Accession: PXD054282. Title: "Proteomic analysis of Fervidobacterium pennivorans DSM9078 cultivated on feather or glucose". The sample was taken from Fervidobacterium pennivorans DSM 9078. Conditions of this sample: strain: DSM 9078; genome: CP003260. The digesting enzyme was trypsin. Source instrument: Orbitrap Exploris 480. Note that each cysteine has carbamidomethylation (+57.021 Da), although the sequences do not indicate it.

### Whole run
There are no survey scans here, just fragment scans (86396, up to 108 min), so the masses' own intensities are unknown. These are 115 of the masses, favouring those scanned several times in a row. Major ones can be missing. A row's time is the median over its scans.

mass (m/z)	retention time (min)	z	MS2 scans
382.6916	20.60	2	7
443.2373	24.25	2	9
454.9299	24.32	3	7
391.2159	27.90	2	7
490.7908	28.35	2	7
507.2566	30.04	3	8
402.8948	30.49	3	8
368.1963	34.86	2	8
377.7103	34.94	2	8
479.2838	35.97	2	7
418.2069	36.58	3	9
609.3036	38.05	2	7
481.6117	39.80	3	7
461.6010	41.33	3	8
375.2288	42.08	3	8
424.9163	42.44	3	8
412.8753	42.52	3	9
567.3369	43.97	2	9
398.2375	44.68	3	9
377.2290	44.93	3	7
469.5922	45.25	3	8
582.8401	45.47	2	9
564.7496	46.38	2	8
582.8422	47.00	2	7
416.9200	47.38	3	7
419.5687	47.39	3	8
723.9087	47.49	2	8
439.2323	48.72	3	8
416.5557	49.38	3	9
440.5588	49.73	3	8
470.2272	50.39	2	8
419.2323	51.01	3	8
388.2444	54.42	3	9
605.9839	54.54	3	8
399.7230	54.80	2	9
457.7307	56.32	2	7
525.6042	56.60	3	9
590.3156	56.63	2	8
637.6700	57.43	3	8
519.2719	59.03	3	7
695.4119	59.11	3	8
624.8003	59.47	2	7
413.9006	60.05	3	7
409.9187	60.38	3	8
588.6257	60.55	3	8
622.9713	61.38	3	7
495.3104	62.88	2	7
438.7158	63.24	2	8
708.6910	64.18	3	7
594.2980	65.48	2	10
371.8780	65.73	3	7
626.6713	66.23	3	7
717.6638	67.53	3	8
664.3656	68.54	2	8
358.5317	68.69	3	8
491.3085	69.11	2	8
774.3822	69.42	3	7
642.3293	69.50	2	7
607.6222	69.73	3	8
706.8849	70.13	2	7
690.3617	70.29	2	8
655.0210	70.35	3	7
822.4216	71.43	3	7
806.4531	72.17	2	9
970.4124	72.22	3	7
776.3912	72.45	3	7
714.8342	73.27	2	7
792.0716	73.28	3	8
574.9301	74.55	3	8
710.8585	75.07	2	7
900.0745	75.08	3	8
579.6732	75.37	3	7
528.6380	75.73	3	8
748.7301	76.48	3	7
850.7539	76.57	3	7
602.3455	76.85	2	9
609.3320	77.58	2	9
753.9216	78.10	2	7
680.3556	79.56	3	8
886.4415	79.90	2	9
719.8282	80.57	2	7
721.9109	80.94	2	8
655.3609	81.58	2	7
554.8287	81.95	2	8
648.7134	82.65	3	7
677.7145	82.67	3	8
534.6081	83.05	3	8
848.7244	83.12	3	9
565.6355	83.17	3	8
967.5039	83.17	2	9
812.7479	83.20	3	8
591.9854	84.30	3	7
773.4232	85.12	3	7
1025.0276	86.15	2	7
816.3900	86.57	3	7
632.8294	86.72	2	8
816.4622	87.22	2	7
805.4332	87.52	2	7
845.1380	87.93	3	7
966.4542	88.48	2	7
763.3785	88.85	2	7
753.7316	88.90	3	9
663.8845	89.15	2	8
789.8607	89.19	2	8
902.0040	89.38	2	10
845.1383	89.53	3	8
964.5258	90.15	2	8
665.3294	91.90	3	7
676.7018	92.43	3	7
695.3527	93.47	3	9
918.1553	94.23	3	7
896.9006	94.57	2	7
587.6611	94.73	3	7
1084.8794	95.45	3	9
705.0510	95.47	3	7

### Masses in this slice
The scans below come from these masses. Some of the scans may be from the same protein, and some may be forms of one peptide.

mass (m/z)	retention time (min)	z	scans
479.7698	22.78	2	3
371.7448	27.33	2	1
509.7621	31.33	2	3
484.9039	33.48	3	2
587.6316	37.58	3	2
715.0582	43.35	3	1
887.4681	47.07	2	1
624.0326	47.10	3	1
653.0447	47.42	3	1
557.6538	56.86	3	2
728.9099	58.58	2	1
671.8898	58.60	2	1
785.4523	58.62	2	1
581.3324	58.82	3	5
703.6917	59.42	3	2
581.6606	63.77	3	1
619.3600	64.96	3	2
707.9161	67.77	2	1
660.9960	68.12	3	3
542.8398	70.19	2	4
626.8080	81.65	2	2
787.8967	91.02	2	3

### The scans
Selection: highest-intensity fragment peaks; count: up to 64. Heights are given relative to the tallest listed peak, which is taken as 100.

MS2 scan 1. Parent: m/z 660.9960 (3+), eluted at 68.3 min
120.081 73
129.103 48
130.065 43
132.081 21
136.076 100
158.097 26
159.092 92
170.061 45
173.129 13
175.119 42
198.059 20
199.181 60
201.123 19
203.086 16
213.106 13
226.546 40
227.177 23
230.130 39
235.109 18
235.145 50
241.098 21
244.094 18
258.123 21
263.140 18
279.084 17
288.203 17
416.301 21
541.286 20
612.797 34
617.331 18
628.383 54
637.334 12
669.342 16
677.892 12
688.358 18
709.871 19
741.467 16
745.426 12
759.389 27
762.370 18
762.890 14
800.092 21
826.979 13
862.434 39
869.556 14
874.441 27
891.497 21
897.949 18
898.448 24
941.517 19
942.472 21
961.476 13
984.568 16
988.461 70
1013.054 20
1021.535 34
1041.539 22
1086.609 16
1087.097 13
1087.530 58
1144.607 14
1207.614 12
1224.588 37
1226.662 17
Ions assigned: 120.081 [imm(F)], 159.092 [imm(W)], 175.119 [y1], 230.130 [a2], 258.123 [b2], 541.286 [y5], 612.797 [y11 2+], 669.342 [y12 2+], 688.358 [y6], 759.389 [y7], 762.370 [y14 2+], 862.434 [y16 2+], 897.949 [y17 2+], 898.448 [y17 2+ isotope], 988.461 [y9], 1087.530 [y10], 1224.588 [y11]
Sequences that fit:
1. WASLADIHVNDAFGTAHR (prob. 99%)

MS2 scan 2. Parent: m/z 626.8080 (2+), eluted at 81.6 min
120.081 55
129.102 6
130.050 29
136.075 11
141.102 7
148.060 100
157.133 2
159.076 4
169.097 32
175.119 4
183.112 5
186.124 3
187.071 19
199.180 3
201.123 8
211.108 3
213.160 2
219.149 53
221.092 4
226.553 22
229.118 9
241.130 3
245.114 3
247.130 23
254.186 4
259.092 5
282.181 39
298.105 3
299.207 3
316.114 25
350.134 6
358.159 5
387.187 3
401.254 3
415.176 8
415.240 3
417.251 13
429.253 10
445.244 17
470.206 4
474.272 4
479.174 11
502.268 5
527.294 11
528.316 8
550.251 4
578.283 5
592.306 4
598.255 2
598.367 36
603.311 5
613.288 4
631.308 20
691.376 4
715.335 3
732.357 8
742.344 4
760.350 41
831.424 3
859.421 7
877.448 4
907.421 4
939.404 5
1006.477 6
Ions assigned: 120.081 [imm(F)], 130.050 [y1-H2O], 136.075 [imm(Y)], 141.102 [int(PA-CO)], 148.060 [y1], 159.076 [int(GE-CO)], 169.097 [int(PA)], 187.071 [int(GE)], 219.149 [a2], 221.092 [int(YG)], 229.118 [y2-H2O], 247.130 [y2], 259.092 [int(EE)], 282.181 [int(PAL)], 298.105 [int(GEE-H2O)], 316.114 [int(GEE)], 350.134 [int(YGE)], 358.159 [y3-H2O], 415.240 [b4], 445.244 [int(PALY)], 479.174 [int(YGEE)], 502.268 [int(PALYG)], 528.316 [b5], 631.308 [int(PALYGE)], 691.376 [b6], 859.421 [b8-H2O], 877.448 [b8], 1006.477 [b9]
Sequences that fit:
1. FVPALYGEEVE (prob. 99%)

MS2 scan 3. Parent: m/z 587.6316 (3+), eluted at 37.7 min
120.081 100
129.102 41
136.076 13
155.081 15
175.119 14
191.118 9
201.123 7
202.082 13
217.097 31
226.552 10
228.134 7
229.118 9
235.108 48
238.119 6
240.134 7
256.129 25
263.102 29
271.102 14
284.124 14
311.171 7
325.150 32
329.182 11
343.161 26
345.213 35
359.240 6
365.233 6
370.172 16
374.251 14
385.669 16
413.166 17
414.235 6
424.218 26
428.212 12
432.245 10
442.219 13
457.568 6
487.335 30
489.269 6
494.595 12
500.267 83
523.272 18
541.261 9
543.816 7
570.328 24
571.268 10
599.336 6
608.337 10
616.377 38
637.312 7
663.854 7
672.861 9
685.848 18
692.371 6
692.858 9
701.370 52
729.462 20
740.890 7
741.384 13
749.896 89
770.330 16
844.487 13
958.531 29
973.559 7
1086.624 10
Ions assigned: 120.081 [imm(F)], 129.102 [y1-H2O], 155.081 [int(PG)], 201.123 [int(DL-CO)], 229.118 [int(DL)], 235.108 [a2], 263.102 [b2], 284.124 [int(PGE)], 343.161 [int(NDL)], 365.233 [y6 2+], 374.251 [y3], 413.166 [int(PGEE)], 414.235 [y7-NH3 2+], 487.335 [y4], 500.267 [y13 3+], 541.261 [int(PGEEK)], 543.816 [y9 2+], 599.336 [y10-H2O 2+], 608.337 [y10 2+], 616.377 [y5], 663.854 [y11-H2O 2+], 672.861 [y11 2+], 692.371 [y12-H2O 2+], 692.858 [y12-NH3 2+], 701.370 [y12 2+], 729.462 [y6], 740.890 [y13-H2O 2+], 741.384 [y13-NH3 2+], 749.896 [y13 2+], 844.487 [y7], 958.531 [y8], 1086.624 [y9]
Sequences that fit:
1. FDPGEEKNDLELARK (prob. 99%)

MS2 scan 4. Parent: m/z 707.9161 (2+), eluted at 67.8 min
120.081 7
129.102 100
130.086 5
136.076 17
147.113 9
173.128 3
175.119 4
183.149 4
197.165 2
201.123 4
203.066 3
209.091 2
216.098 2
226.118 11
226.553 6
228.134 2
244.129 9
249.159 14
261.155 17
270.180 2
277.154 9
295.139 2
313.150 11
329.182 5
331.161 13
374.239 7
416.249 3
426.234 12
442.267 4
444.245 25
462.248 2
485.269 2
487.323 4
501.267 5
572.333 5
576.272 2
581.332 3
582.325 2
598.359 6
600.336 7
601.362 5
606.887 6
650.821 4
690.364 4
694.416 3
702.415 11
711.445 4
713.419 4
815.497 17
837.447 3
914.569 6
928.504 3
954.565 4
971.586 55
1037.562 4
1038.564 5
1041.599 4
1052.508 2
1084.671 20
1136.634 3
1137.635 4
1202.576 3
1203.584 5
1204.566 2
Ions assigned: 129.102 [y1-H2O], 130.086 [y1-NH3], 147.113 [y1], 203.066 [b2], 216.098 [int(TN)], 228.134 [int(NL)], 244.129 [y2-NH3], 261.155 [y2], 270.180 [int(IGV)], 313.150 [b3-H2O], 329.182 [int(ITN)], 331.161 [b3], 374.239 [y3], 416.249 [a4], 426.234 [b4-H2O], 442.267 [int(ITNL)], 444.245 [b4], 487.323 [y4], 501.267 [b5], 582.325 [b6-H2O], 600.336 [b6], 601.362 [y5], 606.887 [y11 2+], 702.415 [y6], 713.419 [b7], 815.497 [y7], 914.569 [y8], 928.504 [b9], 954.565 [y9-NH3], 971.586 [y9], 1041.599 [b10], 1084.671 [y10]
Sequences that fit:
1. SDKIGVITNLLNK (prob. 99%)

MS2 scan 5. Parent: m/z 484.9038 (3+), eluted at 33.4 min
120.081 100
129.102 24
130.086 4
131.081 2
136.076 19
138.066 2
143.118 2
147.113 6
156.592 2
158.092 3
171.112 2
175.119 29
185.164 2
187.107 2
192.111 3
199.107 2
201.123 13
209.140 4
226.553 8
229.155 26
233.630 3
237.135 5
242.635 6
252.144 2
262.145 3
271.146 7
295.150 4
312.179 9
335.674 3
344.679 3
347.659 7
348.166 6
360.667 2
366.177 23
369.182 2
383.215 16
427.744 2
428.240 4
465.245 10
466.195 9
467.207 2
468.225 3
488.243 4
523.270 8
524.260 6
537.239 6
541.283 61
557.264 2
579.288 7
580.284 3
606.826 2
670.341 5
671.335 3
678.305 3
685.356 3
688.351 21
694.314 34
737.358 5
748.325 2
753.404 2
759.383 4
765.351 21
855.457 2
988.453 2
Relative to scan 1, this peptide measures about 528.28 Da lighter. Recurring here: that scan's y1, y5, y6, y7 and y9.
Ions assigned: 120.081 [imm(F)], 156.592 [y2 2+], 158.092 [y1-NH3], 175.119 [y1], 192.111 [y3 2+], 201.123 [a2], 209.140 [int(HV-CO)], 233.630 [y4-H2O 2+], 237.135 [int(HV)], 242.635 [y4 2+], 271.146 [y5 2+], 295.150 [y2-NH3], 312.179 [y2], 335.674 [y6-H2O 2+], 344.679 [y6 2+], 347.659 [b6 2+], 348.166 [b3-H2O], 366.177 [b3], 383.215 [y3], 465.245 [b4], 523.270 [y5-H2O], 524.260 [y5-NH3], 541.283 [y5], 579.288 [b5], 670.341 [y6-H2O], 688.351 [y6], 694.314 [b6], 737.358 [a7], 748.325 [b7-NH3], 759.383 [y7], 765.351 [b7], 988.453 [y9]
Sequences that fit:
1. DIHVNDAFGTAHR (prob. 99%)

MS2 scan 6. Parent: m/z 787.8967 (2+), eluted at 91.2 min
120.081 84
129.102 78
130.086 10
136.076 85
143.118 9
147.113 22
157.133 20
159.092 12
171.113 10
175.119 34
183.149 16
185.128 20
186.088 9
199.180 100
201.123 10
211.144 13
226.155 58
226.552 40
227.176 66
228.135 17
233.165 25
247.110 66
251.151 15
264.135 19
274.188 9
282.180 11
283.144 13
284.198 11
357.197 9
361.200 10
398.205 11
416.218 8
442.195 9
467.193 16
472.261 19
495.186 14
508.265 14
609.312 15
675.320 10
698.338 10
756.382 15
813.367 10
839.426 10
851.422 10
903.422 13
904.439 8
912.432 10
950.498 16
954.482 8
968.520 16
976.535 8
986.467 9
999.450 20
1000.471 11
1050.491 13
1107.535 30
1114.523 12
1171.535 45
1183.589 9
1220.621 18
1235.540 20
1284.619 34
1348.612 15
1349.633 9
Ions assigned: 120.081 [imm(F)], 159.092 [imm(W)], 175.119 [y1], 186.088 [int(GGA)], 199.180 [a2], 227.176 [b2], 228.135 [int(IGG)], 284.198 [int(IIG)], 361.200 [y2], 508.265 [y3], 609.312 [y4], 756.382 [y5], 903.422 [y6], 1171.535 [y10-CH4SO], 1235.540 [y10], 1284.619 [y11-CH4SO], 1348.612 [y11]
Sequences that fit:
1. IIIGGAM(ox)M(ox)FTFWR (prob. 99%)

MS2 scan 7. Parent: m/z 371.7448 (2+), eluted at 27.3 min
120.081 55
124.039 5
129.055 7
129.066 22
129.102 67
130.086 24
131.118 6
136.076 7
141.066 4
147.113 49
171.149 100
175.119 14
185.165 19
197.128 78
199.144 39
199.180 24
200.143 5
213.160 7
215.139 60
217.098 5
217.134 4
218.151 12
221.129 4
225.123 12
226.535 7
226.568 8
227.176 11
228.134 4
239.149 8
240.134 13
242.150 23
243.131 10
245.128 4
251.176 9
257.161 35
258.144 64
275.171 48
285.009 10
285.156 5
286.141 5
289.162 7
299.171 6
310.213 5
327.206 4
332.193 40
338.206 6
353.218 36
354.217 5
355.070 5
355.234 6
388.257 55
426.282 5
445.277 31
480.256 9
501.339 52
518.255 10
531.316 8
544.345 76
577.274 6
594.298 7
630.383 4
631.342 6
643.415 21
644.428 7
Ions assigned: 129.102 [y1-H2O], 130.086 [y1-NH3], 147.113 [y1], 171.149 [a2], 199.144 [b2], 218.151 [y2], 228.134 [int(LGG)], 257.161 [y3-H2O], 258.144 [y3-NH3], 275.171 [y3], 299.171 [int(LGGA)], 332.193 [y4], 445.277 [y5], 544.345 [y6], 643.415 [y7]
Sequences that fit:
1. VVVLGGAK (prob. 99%)

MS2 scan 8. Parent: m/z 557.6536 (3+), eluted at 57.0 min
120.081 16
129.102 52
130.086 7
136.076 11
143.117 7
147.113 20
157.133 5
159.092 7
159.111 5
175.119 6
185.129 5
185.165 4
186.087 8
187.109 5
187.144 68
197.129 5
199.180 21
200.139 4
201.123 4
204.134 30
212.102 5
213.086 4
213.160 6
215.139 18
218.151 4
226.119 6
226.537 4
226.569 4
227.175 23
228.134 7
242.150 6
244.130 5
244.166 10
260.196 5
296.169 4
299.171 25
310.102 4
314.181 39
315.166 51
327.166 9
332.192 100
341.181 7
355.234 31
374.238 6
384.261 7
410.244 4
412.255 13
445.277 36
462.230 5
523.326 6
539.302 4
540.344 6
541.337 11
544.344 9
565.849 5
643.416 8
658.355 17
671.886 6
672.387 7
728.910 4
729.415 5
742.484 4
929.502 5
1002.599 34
Relative to scan 7, the neutral mass is about 928.46 Da heavier. Recurring here: scan 7's y1, y2, y4, y5, y6 and y7.
Ions assigned: 129.102 [y1-H2O], 130.086 [y1-NH3], 136.076 [imm(Y)], 147.113 [y1], 185.165 [int(VL-CO)], 186.087 [int(GGA)], 187.144 [a2], 197.129 [b2-H2O], 200.139 [y2-H2O], 201.123 [y2-NH3], 212.102 [int(NP)], 213.086 [int(PD)], 213.160 [int(VL)], 215.139 [b2], 218.151 [y2], 228.134 [int(LN)], 244.130 [int(DK)], 299.171 [int(LGGA)], 314.181 [y4-H2O], 315.166 [y4-NH3], 332.192 [y4], 341.181 [int(PDK)], 445.277 [y5], 544.344 [y6], 565.849 [y11 2+], 643.416 [y7], 671.886 [y13 2+], 672.387 [y13 2+ isotope], 728.910 [y14 2+], 729.415 [y14 2+ isotope], 742.484 [y8], 1002.599 [y10]
Sequences that fit:
1. TLNPDKPYVVVLGGAK (prob. 99%)

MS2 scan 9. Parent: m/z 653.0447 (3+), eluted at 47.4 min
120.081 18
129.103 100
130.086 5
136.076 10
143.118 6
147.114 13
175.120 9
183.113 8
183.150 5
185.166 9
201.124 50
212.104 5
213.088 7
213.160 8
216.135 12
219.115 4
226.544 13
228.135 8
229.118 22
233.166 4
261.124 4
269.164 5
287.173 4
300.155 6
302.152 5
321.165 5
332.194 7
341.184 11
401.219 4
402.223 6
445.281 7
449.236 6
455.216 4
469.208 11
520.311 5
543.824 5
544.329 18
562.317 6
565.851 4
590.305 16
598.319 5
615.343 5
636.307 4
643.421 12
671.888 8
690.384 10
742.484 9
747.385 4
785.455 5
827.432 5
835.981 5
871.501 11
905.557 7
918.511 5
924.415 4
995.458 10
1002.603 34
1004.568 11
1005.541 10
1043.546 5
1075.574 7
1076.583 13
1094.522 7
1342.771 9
Compared with scan 8, this peptide measures about 286.17 Da heavier. Shared peaks include scan 8's y1, y4, y5, y7, y8, y10, y11 2+ and y13 2+.
Ions assigned: 129.103 [y1-H2O], 130.086 [y1-NH3], 136.076 [imm(Y)], 147.114 [y1], 201.124 [y2-NH3], 216.135 [b2], 228.135 [int(LGG)], 269.164 [b3-H2O], 287.173 [b3], 332.194 [y4], 341.184 [int(PDK)], 445.281 [y5], 565.851 [y11 2+], 598.319 [b6-NH3], 615.343 [b6], 643.421 [y7], 671.888 [y13 2+], 742.484 [y8], 785.455 [y15 2+], 827.432 [b8], 835.981 [y16 2+], 871.501 [y17 2+], 905.557 [y9], 1002.603 [y10], 1342.771 [y13]
Sequences that fit:
1. SKATLNPDKPYVVVLGGAK (prob. 99%)

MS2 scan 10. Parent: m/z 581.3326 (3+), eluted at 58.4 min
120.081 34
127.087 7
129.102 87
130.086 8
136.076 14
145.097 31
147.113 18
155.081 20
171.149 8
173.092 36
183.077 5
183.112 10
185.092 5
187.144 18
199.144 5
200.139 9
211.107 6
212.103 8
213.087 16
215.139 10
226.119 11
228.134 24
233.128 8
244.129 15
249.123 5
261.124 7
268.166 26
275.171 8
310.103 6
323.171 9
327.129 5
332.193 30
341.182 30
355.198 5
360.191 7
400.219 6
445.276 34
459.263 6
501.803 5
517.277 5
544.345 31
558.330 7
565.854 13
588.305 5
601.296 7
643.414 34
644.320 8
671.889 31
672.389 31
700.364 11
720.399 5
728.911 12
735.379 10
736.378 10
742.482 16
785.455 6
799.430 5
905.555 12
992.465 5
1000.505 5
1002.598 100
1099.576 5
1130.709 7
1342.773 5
Relative to scan 8, this peptide measures about 71.04 Da heavier. The peaks in common include scan 8's y5, y6, y7, y8, y10, y11 2+, y13 2+ and y14 2+.
Ions assigned: 129.102 [y1-H2O], 130.086 [y1-NH3], 136.076 [imm(Y)], 145.097 [a2], 147.113 [y1], 155.081 [b2-H2O], 171.149 [int(VV-CO)], 173.092 [b2], 185.092 [int(PD-CO)], 187.144 [int(TL-CO)], 199.144 [int(VV)], 200.139 [y2-H2O], 212.103 [int(NP)], 213.087 [int(PD)], 215.139 [int(TL)], 228.134 [int(LN)], 233.128 [int(PY-CO)], 244.129 [int(DK)], 261.124 [int(PY)], 268.166 [b3-H2O], 275.171 [y3], 327.129 [int(NPD)], 332.193 [y4], 341.182 [int(PDK)], 360.191 [int(PYV)], 400.219 [b4], 445.276 [y5], 459.263 [int(PYVV)], 501.803 [y10 2+], 544.345 [y6], 558.330 [int(PYVVV)], 565.854 [y11 2+], 601.296 [int(PDKPY)], 643.414 [y7], 671.889 [y13 2+], 672.389 [y13 2+ isotope], 700.364 [int(PDKPYV)], 720.399 [y14-NH3 2+], 728.911 [y14 2+], 742.482 [y8], 785.455 [y15 2+], 1000.505 [b9], 1002.598 [y10], 1099.576 [b10], 1342.773 [y13]
Sequences that fit:
1. ATLNPDKPYVVVLGGAK (prob. 99%)

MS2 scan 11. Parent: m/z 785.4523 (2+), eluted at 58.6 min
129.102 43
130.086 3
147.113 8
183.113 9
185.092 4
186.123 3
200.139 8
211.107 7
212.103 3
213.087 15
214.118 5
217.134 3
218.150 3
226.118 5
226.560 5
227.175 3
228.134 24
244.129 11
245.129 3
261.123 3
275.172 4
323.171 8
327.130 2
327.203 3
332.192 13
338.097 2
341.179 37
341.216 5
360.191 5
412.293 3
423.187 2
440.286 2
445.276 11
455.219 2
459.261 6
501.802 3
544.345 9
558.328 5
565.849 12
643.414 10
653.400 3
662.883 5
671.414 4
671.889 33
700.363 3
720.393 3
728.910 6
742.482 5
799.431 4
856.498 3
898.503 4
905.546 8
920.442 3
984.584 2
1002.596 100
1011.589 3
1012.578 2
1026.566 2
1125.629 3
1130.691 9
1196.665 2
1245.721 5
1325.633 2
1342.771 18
Compared with scan 8, this peptide measures about 101.05 Da lighter. Shared peaks include that scan's y5, y6, y7, y8, y10, y11 2+, y13 2+ and y14 2+.
Ions assigned: 129.102 [y1-H2O], 130.086 [y1-NH3], 147.113 [y1], 185.092 [int(PD-CO)], 200.139 [a2], 211.107 [b2-NH3], 212.103 [int(NP)], 213.087 [int(PD)], 218.150 [y2], 228.134 [b2], 244.129 [int(DK)], 261.123 [int(PY)], 275.172 [y3], 327.130 [int(NPD)], 327.203 [int(VLGG)], 332.192 [y4], 341.179 [int(PDK)], 360.191 [int(PYV)], 423.187 [b4-NH3], 445.276 [y5], 459.261 [int(PYVV)], 501.802 [y10 2+], 544.345 [y6], 558.328 [int(PYVVV)], 565.849 [y11 2+], 643.414 [y7], 662.883 [y13-H2O 2+], 671.414 [int(PYVVVL)], 671.889 [y13 2+], 700.363 [int(PDKPYV)], 720.393 [y14-NH3 2+], 728.910 [y14 2+], 742.482 [y8], 905.546 [y9], 1002.596 [y10], 1026.566 [b9], 1125.629 [b10], 1130.691 [y11], 1245.721 [y12], 1342.771 [y13]
Sequences that fit:
1. LNPDKPYVVVLGGAK (prob. 99%)

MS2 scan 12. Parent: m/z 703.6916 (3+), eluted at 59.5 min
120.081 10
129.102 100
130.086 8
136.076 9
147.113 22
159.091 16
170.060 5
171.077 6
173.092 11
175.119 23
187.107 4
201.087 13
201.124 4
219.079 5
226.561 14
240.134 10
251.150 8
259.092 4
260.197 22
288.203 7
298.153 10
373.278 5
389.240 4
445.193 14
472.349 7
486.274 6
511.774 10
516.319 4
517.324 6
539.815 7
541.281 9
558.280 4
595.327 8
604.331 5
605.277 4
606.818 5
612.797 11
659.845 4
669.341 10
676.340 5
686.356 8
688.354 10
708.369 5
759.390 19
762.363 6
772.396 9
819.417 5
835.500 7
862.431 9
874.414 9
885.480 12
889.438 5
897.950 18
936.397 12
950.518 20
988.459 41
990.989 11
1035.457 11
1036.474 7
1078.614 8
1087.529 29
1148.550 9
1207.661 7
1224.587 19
Relative to scan 1, the neutral mass is about 128.09 Da heavier. The peaks in common include that scan's y9, y10, y11, y11 2+, y12 2+, y14 2+, y16 2+ and y17 2+.
Ions assigned: 120.081 [imm(F)], 159.091 [imm(W)], 173.092 [int(TA)], 175.119 [y1], 201.124 [int(SL)], 251.150 [int(IH)], 298.153 [b2-NH3], 511.774 [b9 2+], 541.281 [y5], 612.797 [y11 2+], 669.341 [y12 2+], 688.354 [y6], 759.390 [y7], 762.363 [y14 2+], 772.396 [b7], 862.431 [y16 2+], 874.414 [y8], 885.480 [b8], 889.438 [y17-NH3 2+], 897.950 [y17 2+], 988.459 [y9], 990.989 [y18 2+], 1087.529 [y10], 1224.587 [y11]
Sequences that fit:
1. KWASLADIHVNDAFGTAHR (prob. 99%)

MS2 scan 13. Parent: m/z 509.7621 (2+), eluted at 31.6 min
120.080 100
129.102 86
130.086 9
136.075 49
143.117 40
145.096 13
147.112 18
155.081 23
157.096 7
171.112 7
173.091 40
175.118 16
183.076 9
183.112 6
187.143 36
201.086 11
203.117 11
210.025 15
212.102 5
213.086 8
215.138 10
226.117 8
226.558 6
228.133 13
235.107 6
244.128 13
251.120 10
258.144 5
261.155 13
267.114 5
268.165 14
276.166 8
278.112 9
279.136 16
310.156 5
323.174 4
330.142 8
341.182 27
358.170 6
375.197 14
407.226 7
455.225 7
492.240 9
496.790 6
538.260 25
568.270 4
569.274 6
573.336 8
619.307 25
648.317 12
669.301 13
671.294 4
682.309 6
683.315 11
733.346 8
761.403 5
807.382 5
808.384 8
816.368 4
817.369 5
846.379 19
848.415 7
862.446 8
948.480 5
Against scan 10, this peptide measures about 723.47 Da lighter. Shared peaks include scan 10's b2. Shifted by that mass, divided by the ion's charge: scan 10's y10 to 279.136 (y2 here), y13 to 619.307 (y5 here), y13 2+ to 310.156 (y5 2+ here).
Ions assigned: 136.075 [imm(Y)], 145.096 [a2], 155.081 [b2-H2O], 173.091 [b2], 268.165 [b3-H2O], 279.136 [y2], 310.156 [y5 2+], 341.182 [int(PDK)], 358.170 [y6-H2O 2+], 407.226 [y3], 455.225 [int(NPDK)], 619.307 [y5], 733.346 [y6]
Sequences that fit:
1. ATLNPDKPY (prob. 99%)

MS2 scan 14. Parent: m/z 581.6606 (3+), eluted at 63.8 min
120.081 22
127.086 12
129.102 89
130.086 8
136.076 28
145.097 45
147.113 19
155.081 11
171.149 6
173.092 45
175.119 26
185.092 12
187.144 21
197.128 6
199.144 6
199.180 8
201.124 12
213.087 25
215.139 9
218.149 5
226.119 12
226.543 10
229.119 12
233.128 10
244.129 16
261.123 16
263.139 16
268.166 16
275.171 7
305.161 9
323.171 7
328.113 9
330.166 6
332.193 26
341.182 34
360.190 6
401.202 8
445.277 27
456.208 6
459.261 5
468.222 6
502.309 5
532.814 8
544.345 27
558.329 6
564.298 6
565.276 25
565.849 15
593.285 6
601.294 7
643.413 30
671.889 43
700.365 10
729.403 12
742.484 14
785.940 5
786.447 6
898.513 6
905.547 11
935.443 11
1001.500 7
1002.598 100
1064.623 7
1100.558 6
Against scan 10, the neutral mass is about 0.98 Da heavier. Recurring here: scan 10's y4, y5, y6, y7, y8, y10, y11 2+ and y13 2+. Shifted by that mass, divided by the ion's charge: scan 10's b4 to 401.202, b9 to 1001.500, b10 to 1100.558, y14 2+ to 729.403, y15 2+ to 785.940.
Ions assigned: 129.102 [y1-H2O], 130.086 [y1-NH3], 136.076 [imm(Y)], 145.097 [a2], 147.113 [y1], 155.081 [b2-H2O], 171.149 [int(VV-CO)], 173.092 [b2], 185.092 [int(N(deam)P-CO)], 187.144 [int(TL-CO)], 197.128 [int(TL-H2O)], 199.144 [int(VV)], 201.124 [y2-NH3], 213.087 [int(N(deam)P)], 215.139 [int(TL)], 218.149 [y2], 229.119 [int(LN(deam))], 233.128 [int(PY-CO)], 244.129 [int(DK)], 261.123 [int(PY)], 263.139 [int(YV)], 268.166 [b3-H2O], 275.171 [y3], 328.113 [int(N(deam)PD)], 330.166 [int(TLN(deam))], 332.193 [y4], 341.182 [int(PDK)], 360.190 [int(PYV)], 401.202 [b4], 445.277 [y5], 456.208 [int(N(deam)PDK)], 459.261 [int(PYVV)], 544.345 [y6], 558.329 [int(PYVVV)], 565.849 [y11 2+], 601.294 [int(PDKPY)], 643.413 [y7], 671.889 [y13 2+], 700.365 [int(PDKPYV)], 729.403 [y14 2+], 742.484 [y8], 785.940 [y15 2+], 786.447 [y15 2+ isotope], 905.547 [y9], 1001.500 [b9], 1002.598 [y10], 1100.558 [b10]
Sequences that fit:
1. ATLN(deam)PDKPYVVVLGGAK (prob. 99%)

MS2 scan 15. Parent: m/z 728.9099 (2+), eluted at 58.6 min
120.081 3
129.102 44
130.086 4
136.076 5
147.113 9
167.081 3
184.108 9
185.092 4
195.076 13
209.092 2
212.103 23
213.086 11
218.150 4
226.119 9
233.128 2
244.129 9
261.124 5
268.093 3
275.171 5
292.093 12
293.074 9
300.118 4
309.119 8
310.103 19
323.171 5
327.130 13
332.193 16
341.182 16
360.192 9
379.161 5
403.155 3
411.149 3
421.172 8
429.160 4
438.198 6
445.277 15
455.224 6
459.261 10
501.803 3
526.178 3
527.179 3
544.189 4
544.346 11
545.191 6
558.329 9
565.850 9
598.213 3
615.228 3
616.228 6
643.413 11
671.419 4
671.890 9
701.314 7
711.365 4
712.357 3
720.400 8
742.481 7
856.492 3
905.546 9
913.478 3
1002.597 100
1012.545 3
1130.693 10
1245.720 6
Against scan 11, this peptide measures about 113.08 Da lighter. Recurring here: scan 11's y8, y9, y10, y10 2+, y11, y11 2+, y12 and y13 2+. Shifted by that mass: scan 11's b9 to 913.478 (b8 here), b10 to 1012.545 (b9 here).
Ions assigned: 129.102 [y1-H2O], 130.086 [y1-NH3], 136.076 [imm(Y)], 147.113 [y1], 184.108 [a2], 185.092 [int(PD-CO)], 195.076 [b2-NH3], 212.103 [b2], 213.086 [int(PD)], 218.150 [y2], 233.128 [int(PY-CO)], 244.129 [int(DK)], 261.124 [int(PY)], 275.171 [y3], 309.119 [b3-H2O], 310.103 [b3-NH3], 327.130 [b3], 332.193 [y4], 341.182 [int(PDK)], 360.192 [int(PYV)], 438.198 [b4-NH3], 445.277 [y5], 455.224 [b4], 459.261 [int(PYVV)], 501.803 [y10 2+], 544.346 [y6], 558.329 [int(PYVVV)], 565.850 [y11 2+], 643.413 [y7], 671.890 [y13 2+], 720.400 [parent-NH3 2+], 742.481 [y8], 905.546 [y9], 913.478 [b8], 1002.597 [y10], 1012.545 [b9], 1130.693 [y11], 1245.720 [y12]
Sequences that fit:
1. NPDKPYVVVLGGAK (prob. 99%)

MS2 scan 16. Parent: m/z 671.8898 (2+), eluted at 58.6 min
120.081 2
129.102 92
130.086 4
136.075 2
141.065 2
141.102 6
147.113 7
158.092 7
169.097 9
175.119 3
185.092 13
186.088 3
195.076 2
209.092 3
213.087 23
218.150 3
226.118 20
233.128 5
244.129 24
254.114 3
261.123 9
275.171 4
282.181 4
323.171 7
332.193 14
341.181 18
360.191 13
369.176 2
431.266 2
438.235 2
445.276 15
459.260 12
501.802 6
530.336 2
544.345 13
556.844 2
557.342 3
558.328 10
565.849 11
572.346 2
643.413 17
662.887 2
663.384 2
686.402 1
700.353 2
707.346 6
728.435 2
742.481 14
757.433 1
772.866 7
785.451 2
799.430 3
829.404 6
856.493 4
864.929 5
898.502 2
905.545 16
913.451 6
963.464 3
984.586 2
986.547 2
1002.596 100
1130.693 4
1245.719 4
Against scan 15, the neutral mass is about 114.04 Da lighter. The peaks in common include scan 15's y7, y8, y9, y10, y10 2+, y11, y11 2+ and y12. Shifted by that mass: that scan's b3 to 213.087 (b2 here), b4 to 341.181 (b3 here), b8 to 799.430 (b7 here), b9 to 898.502 (b8 here).
Ions assigned: 129.102 [y1-H2O], 130.086 [y1-NH3], 136.075 [imm(Y)], 147.113 [y1], 185.092 [a2], 186.088 [int(GGA)], 195.076 [b2-H2O], 213.087 [b2], 218.150 [y2], 233.128 [int(PY-CO)], 244.129 [int(DK)], 261.123 [int(PY)], 275.171 [y3], 323.171 [b3-H2O], 332.193 [y4], 341.181 [b3], 360.191 [int(PYV)], 438.235 [b4], 445.276 [y5], 459.260 [int(PYVV)], 501.802 [y10 2+], 544.345 [y6], 558.328 [int(PYVVV)], 565.849 [y11 2+], 643.413 [y7], 662.887 [parent-H2O 2+], 663.384 [parent-H2O 2+ isotope], 742.481 [y8], 799.430 [b7], 898.502 [b8], 905.545 [y9], 1002.596 [y10], 1130.693 [y11], 1245.719 [y12]
Sequences that fit:
1. PDKPYVVVLGGAK (prob. 99%)

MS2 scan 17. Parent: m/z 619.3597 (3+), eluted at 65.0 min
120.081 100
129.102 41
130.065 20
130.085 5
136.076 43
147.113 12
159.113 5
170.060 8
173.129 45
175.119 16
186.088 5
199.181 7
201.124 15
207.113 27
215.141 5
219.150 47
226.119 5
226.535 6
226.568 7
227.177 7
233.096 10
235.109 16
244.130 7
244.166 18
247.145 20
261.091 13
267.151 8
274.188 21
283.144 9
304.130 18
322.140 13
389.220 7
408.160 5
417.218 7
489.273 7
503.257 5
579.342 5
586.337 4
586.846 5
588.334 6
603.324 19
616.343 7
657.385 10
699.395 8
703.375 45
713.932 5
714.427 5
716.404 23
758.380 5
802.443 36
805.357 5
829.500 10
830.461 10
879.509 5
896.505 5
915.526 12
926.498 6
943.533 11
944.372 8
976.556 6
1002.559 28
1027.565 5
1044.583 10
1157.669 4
Ions assigned: 159.113 [a2], 175.119 [y1], 489.273 [y4], 579.342 [y10 2+], 586.337 [y16 3+], 603.324 [y5], 657.385 [y12 2+], 699.395 [b7], 713.932 [y13 2+], 716.404 [y6], 829.500 [y7], 896.505 [b9-NH3], 926.498 [y8-NH3], 943.533 [y8], 1027.565 [b10], 1044.583 [y9], 1157.669 [y10]
Sequences that fit:
1. VSDKIGVITNLLNKADR (prob. 99%)
Likely co-fragmented peptide: AYSLVSLNDVR, charge 2, m/z 618.83; its peaks: 235.109 [b2], 274.188 [y2], 322.140 [b3], 503.257 [y4], 616.343 [y5], 703.375 [y6], 802.443 [y7], 915.526 [y8], 1002.559 [y9]

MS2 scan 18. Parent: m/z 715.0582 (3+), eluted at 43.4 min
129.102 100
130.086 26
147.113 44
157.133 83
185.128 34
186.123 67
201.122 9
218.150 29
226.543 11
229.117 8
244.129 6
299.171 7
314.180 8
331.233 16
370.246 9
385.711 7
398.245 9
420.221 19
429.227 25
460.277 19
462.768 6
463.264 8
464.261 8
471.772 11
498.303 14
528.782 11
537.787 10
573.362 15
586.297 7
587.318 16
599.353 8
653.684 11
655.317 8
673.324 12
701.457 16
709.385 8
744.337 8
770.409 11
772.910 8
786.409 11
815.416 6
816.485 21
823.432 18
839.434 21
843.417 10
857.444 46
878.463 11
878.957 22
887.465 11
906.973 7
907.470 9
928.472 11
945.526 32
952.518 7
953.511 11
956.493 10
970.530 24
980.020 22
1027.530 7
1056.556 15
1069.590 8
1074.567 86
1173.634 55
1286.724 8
Ions assigned: 129.102 [y1-H2O], 130.086 [y1-NH3], 147.113 [y1], 157.133 [a2], 185.128 [b2], 186.123 [int(GK)], 201.122 [y2-NH3], 218.150 [y2], 229.117 [int(VE)], 244.129 [int(DK)], 314.180 [int(GKQ)], 331.233 [y3], 370.246 [b4], 385.711 [b8 2+], 420.221 [b9-H2O 2+], 429.227 [b9 2+], 460.277 [y4], 464.261 [y8-H2O 2+], 498.303 [b5], 528.782 [y9-H2O 2+], 537.787 [y9 2+], 573.362 [y5], 587.318 [y10 2+], 599.353 [b6], 653.684 [y18 3+], 701.457 [y6], 709.385 [parent-NH3 3+], 770.409 [b8], 772.910 [y14 2+], 816.485 [y7], 823.432 [y15 2+], 839.434 [b9-H2O], 857.444 [b9], 878.463 [y16-H2O 2+], 878.957 [y16-NH3 2+], 887.465 [y16 2+], 906.973 [b17 2+], 907.470 [b17 2+ isotope], 945.526 [y8], 952.518 [b10-H2O], 953.511 [b10-NH3], 970.530 [b10], 980.020 [y18 2+], 1056.556 [y9-H2O], 1069.590 [b11], 1074.567 [y9], 1173.634 [y10], 1286.724 [y11]
Sequences that fit:
1. ALGKQTGNSLVEEDKIELAK (prob. 99%)

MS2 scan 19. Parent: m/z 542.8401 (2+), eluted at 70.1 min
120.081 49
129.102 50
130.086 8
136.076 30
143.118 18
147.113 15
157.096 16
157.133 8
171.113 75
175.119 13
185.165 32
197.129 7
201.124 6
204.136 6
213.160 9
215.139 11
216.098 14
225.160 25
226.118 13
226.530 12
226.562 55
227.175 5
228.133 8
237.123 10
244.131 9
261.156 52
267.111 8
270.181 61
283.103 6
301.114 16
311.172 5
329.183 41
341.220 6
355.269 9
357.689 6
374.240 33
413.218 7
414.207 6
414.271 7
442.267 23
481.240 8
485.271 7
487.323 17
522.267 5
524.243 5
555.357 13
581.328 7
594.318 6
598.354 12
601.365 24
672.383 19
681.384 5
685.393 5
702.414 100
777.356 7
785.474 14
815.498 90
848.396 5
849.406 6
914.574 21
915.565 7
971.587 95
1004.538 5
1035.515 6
Relative to scan 4, this peptide measures about 330.15 Da lighter. The peaks in common include that scan's y2, y3, y4, y5, y6, y7, y8 and y9. Shifted by that mass: scan 4's b5 to 171.113 (b2 here), b6 to 270.181 (b3 here), b9 to 598.354 (b6 here).
Ions assigned: 129.102 [y1-H2O], 130.086 [y1-NH3], 143.118 [a2], 147.113 [y1], 157.096 [int(GV)], 171.113 [b2], 185.165 [int(VI-CO)], 197.129 [int(IT-H2O)], 213.160 [int(VI)], 215.139 [int(IT)], 216.098 [int(TN)], 227.175 [int(LL)], 228.133 [int(NL)], 244.131 [y2-NH3], 261.156 [y2], 270.181 [b3], 311.172 [int(ITN-H2O)], 329.183 [int(ITN)], 341.220 [int(NLL)], 374.240 [y3], 442.267 [int(ITNL)], 487.323 [y4], 581.328 [b6-NH3], 598.354 [b6], 601.365 [y5], 685.393 [y6-NH3], 702.414 [y6], 815.498 [y7], 914.574 [y8], 971.587 [y9]
Sequences that fit:
1. IGVITNLLNK (prob. 99%)

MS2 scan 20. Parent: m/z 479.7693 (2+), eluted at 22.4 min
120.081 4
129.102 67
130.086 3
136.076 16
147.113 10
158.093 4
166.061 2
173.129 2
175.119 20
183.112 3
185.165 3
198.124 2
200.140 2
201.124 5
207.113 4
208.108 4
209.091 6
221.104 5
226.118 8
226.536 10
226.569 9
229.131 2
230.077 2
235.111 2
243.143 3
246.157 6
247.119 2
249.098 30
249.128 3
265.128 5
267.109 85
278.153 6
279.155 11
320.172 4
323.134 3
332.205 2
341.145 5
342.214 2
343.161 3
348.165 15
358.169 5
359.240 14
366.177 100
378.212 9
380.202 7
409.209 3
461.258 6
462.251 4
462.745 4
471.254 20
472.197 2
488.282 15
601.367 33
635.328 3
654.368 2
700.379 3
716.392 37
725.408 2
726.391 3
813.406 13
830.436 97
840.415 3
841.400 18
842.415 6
Ions assigned: 158.093 [y1-NH3], 175.119 [y1], 226.118 [b2-NH3], 229.131 [y2-NH3], 243.143 [b2], 246.157 [y2], 341.145 [b3-NH3], 342.214 [y3-NH3], 343.161 [int(NDL)], 358.169 [b3], 359.240 [y3], 471.254 [b4], 488.282 [y4], 601.367 [y5], 716.392 [y6], 813.406 [y7-NH3], 830.436 [y7]
Sequences that fit:
1. KNDLELAR (prob. 99%)

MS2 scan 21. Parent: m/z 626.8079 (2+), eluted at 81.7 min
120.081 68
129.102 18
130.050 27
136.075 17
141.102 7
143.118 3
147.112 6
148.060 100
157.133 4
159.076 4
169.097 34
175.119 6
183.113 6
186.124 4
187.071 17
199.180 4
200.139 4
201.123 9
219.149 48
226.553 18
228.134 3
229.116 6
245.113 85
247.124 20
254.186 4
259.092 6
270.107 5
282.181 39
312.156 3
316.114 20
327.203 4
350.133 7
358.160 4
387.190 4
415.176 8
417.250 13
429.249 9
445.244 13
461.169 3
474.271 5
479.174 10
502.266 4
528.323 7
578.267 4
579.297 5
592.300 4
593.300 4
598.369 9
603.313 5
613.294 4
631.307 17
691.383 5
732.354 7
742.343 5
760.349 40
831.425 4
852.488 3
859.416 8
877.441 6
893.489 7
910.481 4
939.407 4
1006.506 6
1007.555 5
The same precursor as scan 2 and at about the same time. Recurring here: scan 2's b5, b6, b8 and y1.
Ions assigned: 120.081 [imm(F)], 130.050 [y1-H2O], 136.075 [imm(Y)], 148.060 [y1], 219.149 [a2], 229.116 [y2-H2O], 282.181 [int(PAL)], 316.114 [int(GEE)], 350.133 [int(YGE)], 358.160 [y3-H2O], 445.244 [int(PALY)], 502.266 [int(PALYG)], 528.323 [b5], 631.307 [int(PALYGE)], 691.383 [b6], 877.441 [b8], 1006.506 [b9]
Sequences that fit:
1. FVPALYGEEVE (prob. 99%)

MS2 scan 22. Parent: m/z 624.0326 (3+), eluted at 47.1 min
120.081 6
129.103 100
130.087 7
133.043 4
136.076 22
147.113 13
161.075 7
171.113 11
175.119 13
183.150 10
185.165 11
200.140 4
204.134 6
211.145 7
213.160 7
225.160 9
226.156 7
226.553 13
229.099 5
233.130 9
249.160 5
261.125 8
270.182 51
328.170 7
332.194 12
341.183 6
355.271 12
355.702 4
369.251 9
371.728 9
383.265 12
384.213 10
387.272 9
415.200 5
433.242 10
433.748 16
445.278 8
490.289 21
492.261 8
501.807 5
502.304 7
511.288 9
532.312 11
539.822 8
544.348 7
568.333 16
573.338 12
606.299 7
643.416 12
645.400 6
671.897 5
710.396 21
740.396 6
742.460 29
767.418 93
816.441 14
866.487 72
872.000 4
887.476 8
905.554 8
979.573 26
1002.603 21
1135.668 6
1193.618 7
Relative to scan 9, the neutral mass is about 87.04 Da lighter. Recurring here: scan 9's y1, y4, y5, y7, y9, y10 and y13 2+. Moved by the same mass: scan 9's b3 to 200.140 (b2 here), b8 to 740.396 (b7 here).
Ions assigned: 129.103 [y1-H2O], 130.087 [y1-NH3], 136.076 [imm(Y)], 147.113 [y1], 200.140 [b2], 332.194 [y4], 445.278 [y5], 501.807 [y10 2+], 511.288 [b5-NH3], 544.348 [y6], 643.416 [y7], 671.897 [y13 2+], 740.396 [b7], 905.554 [y9], 1002.603 [y10]
Sequences that fit:
1. KATLNPDKPYVVVLGGAK (prob. 99%)

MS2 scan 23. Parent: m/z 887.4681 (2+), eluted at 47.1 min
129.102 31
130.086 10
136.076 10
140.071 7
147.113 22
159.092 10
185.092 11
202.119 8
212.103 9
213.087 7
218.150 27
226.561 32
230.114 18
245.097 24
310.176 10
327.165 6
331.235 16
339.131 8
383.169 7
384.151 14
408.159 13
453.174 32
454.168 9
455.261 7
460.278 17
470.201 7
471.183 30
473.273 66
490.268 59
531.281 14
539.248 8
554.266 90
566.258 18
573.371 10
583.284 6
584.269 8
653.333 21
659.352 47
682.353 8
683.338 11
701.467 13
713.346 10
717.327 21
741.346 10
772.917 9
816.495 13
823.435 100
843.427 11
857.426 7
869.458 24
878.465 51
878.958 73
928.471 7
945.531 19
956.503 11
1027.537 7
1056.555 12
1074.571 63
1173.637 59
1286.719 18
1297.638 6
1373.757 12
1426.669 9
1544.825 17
Against scan 18, the neutral mass is about 369.23 Da lighter. Shared peaks include scan 18's y6, y7, y8, y9, y10, y11, y14 2+ and y15 2+.
Ions assigned: 129.102 [y1-H2O], 130.086 [y1-NH3], 147.113 [y1], 202.119 [a2], 212.103 [b2-H2O], 213.087 [b2-NH3], 218.150 [y2], 230.114 [b2], 331.235 [y3], 383.169 [b4-H2O], 384.151 [b4-NH3], 460.278 [y4], 470.201 [b5-H2O], 471.183 [b5-NH3], 473.273 [y8 2+], 573.371 [y5], 583.284 [b6-H2O], 584.269 [b6-NH3], 682.353 [b7-H2O], 683.338 [b7-NH3], 701.467 [y6], 713.346 [b13-H2O 2+], 772.917 [y14 2+], 816.495 [y7], 823.435 [y15 2+], 878.465 [parent-H2O 2+], 878.958 [parent-NH3 2+], 945.531 [y8], 1056.555 [y9-H2O], 1074.571 [y9], 1173.637 [y10], 1286.719 [y11], 1297.638 [b12-NH3], 1373.757 [y12], 1426.669 [b13-NH3], 1544.825 [y14]
Sequences that fit:
1. QTGNSLVEEDKIELAK (prob. 99%)

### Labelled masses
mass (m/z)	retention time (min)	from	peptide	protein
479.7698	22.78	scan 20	KNDLELAR	pgk
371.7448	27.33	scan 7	VVVLGGAK	pgk
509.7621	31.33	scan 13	ATLNPDKPY	pgk
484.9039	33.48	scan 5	DIHVNDAFGTAHR	pgk
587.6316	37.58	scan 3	FDPGEEKNDLELARK	pgk
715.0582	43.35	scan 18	ALGKQTGNSLVEEDKIELAK	pgk
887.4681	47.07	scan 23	QTGNSLVEEDKIELAK	pgk
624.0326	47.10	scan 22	KATLNPDKPYVVVLGGAK	pgk
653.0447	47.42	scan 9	SKATLNPDKPYVVVLGGAK	pgk
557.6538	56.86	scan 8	TLNPDKPYVVVLGGAK	pgk
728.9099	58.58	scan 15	NPDKPYVVVLGGAK	pgk
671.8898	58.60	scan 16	PDKPYVVVLGGAK	pgk
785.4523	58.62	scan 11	LNPDKPYVVVLGGAK	pgk
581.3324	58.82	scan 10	ATLNPDKPYVVVLGGAK	pgk
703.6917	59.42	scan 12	KWASLADIHVNDAFGTAHR	pgk
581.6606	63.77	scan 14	ATLN(deam)PDKPYVVVLGGAK	pgk
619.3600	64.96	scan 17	VSDKIGVITNLLNKADR	pgk
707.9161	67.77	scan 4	SDKIGVITNLLNK	pgk
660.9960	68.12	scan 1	WASLADIHVNDAFGTAHR	pgk
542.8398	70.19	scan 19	IGVITNLLNK	pgk
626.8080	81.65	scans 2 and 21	FVPALYGEEVE	pgk
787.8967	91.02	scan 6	IIIGGAM(ox)M(ox)FTFWR	pgk

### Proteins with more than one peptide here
- Scans 1, 2, 3, 4, 5, 6, 7, 8, 9, 10, 11, 12, 13, 14, 15, 16, 17, 18, 19, 20, 21, 22 and 23: 21 peptides of Phosphoglycerate kinase (pgk, H9UA74). These scans cover residues 90-100, 119-151 and 179-247 of its 399 residues.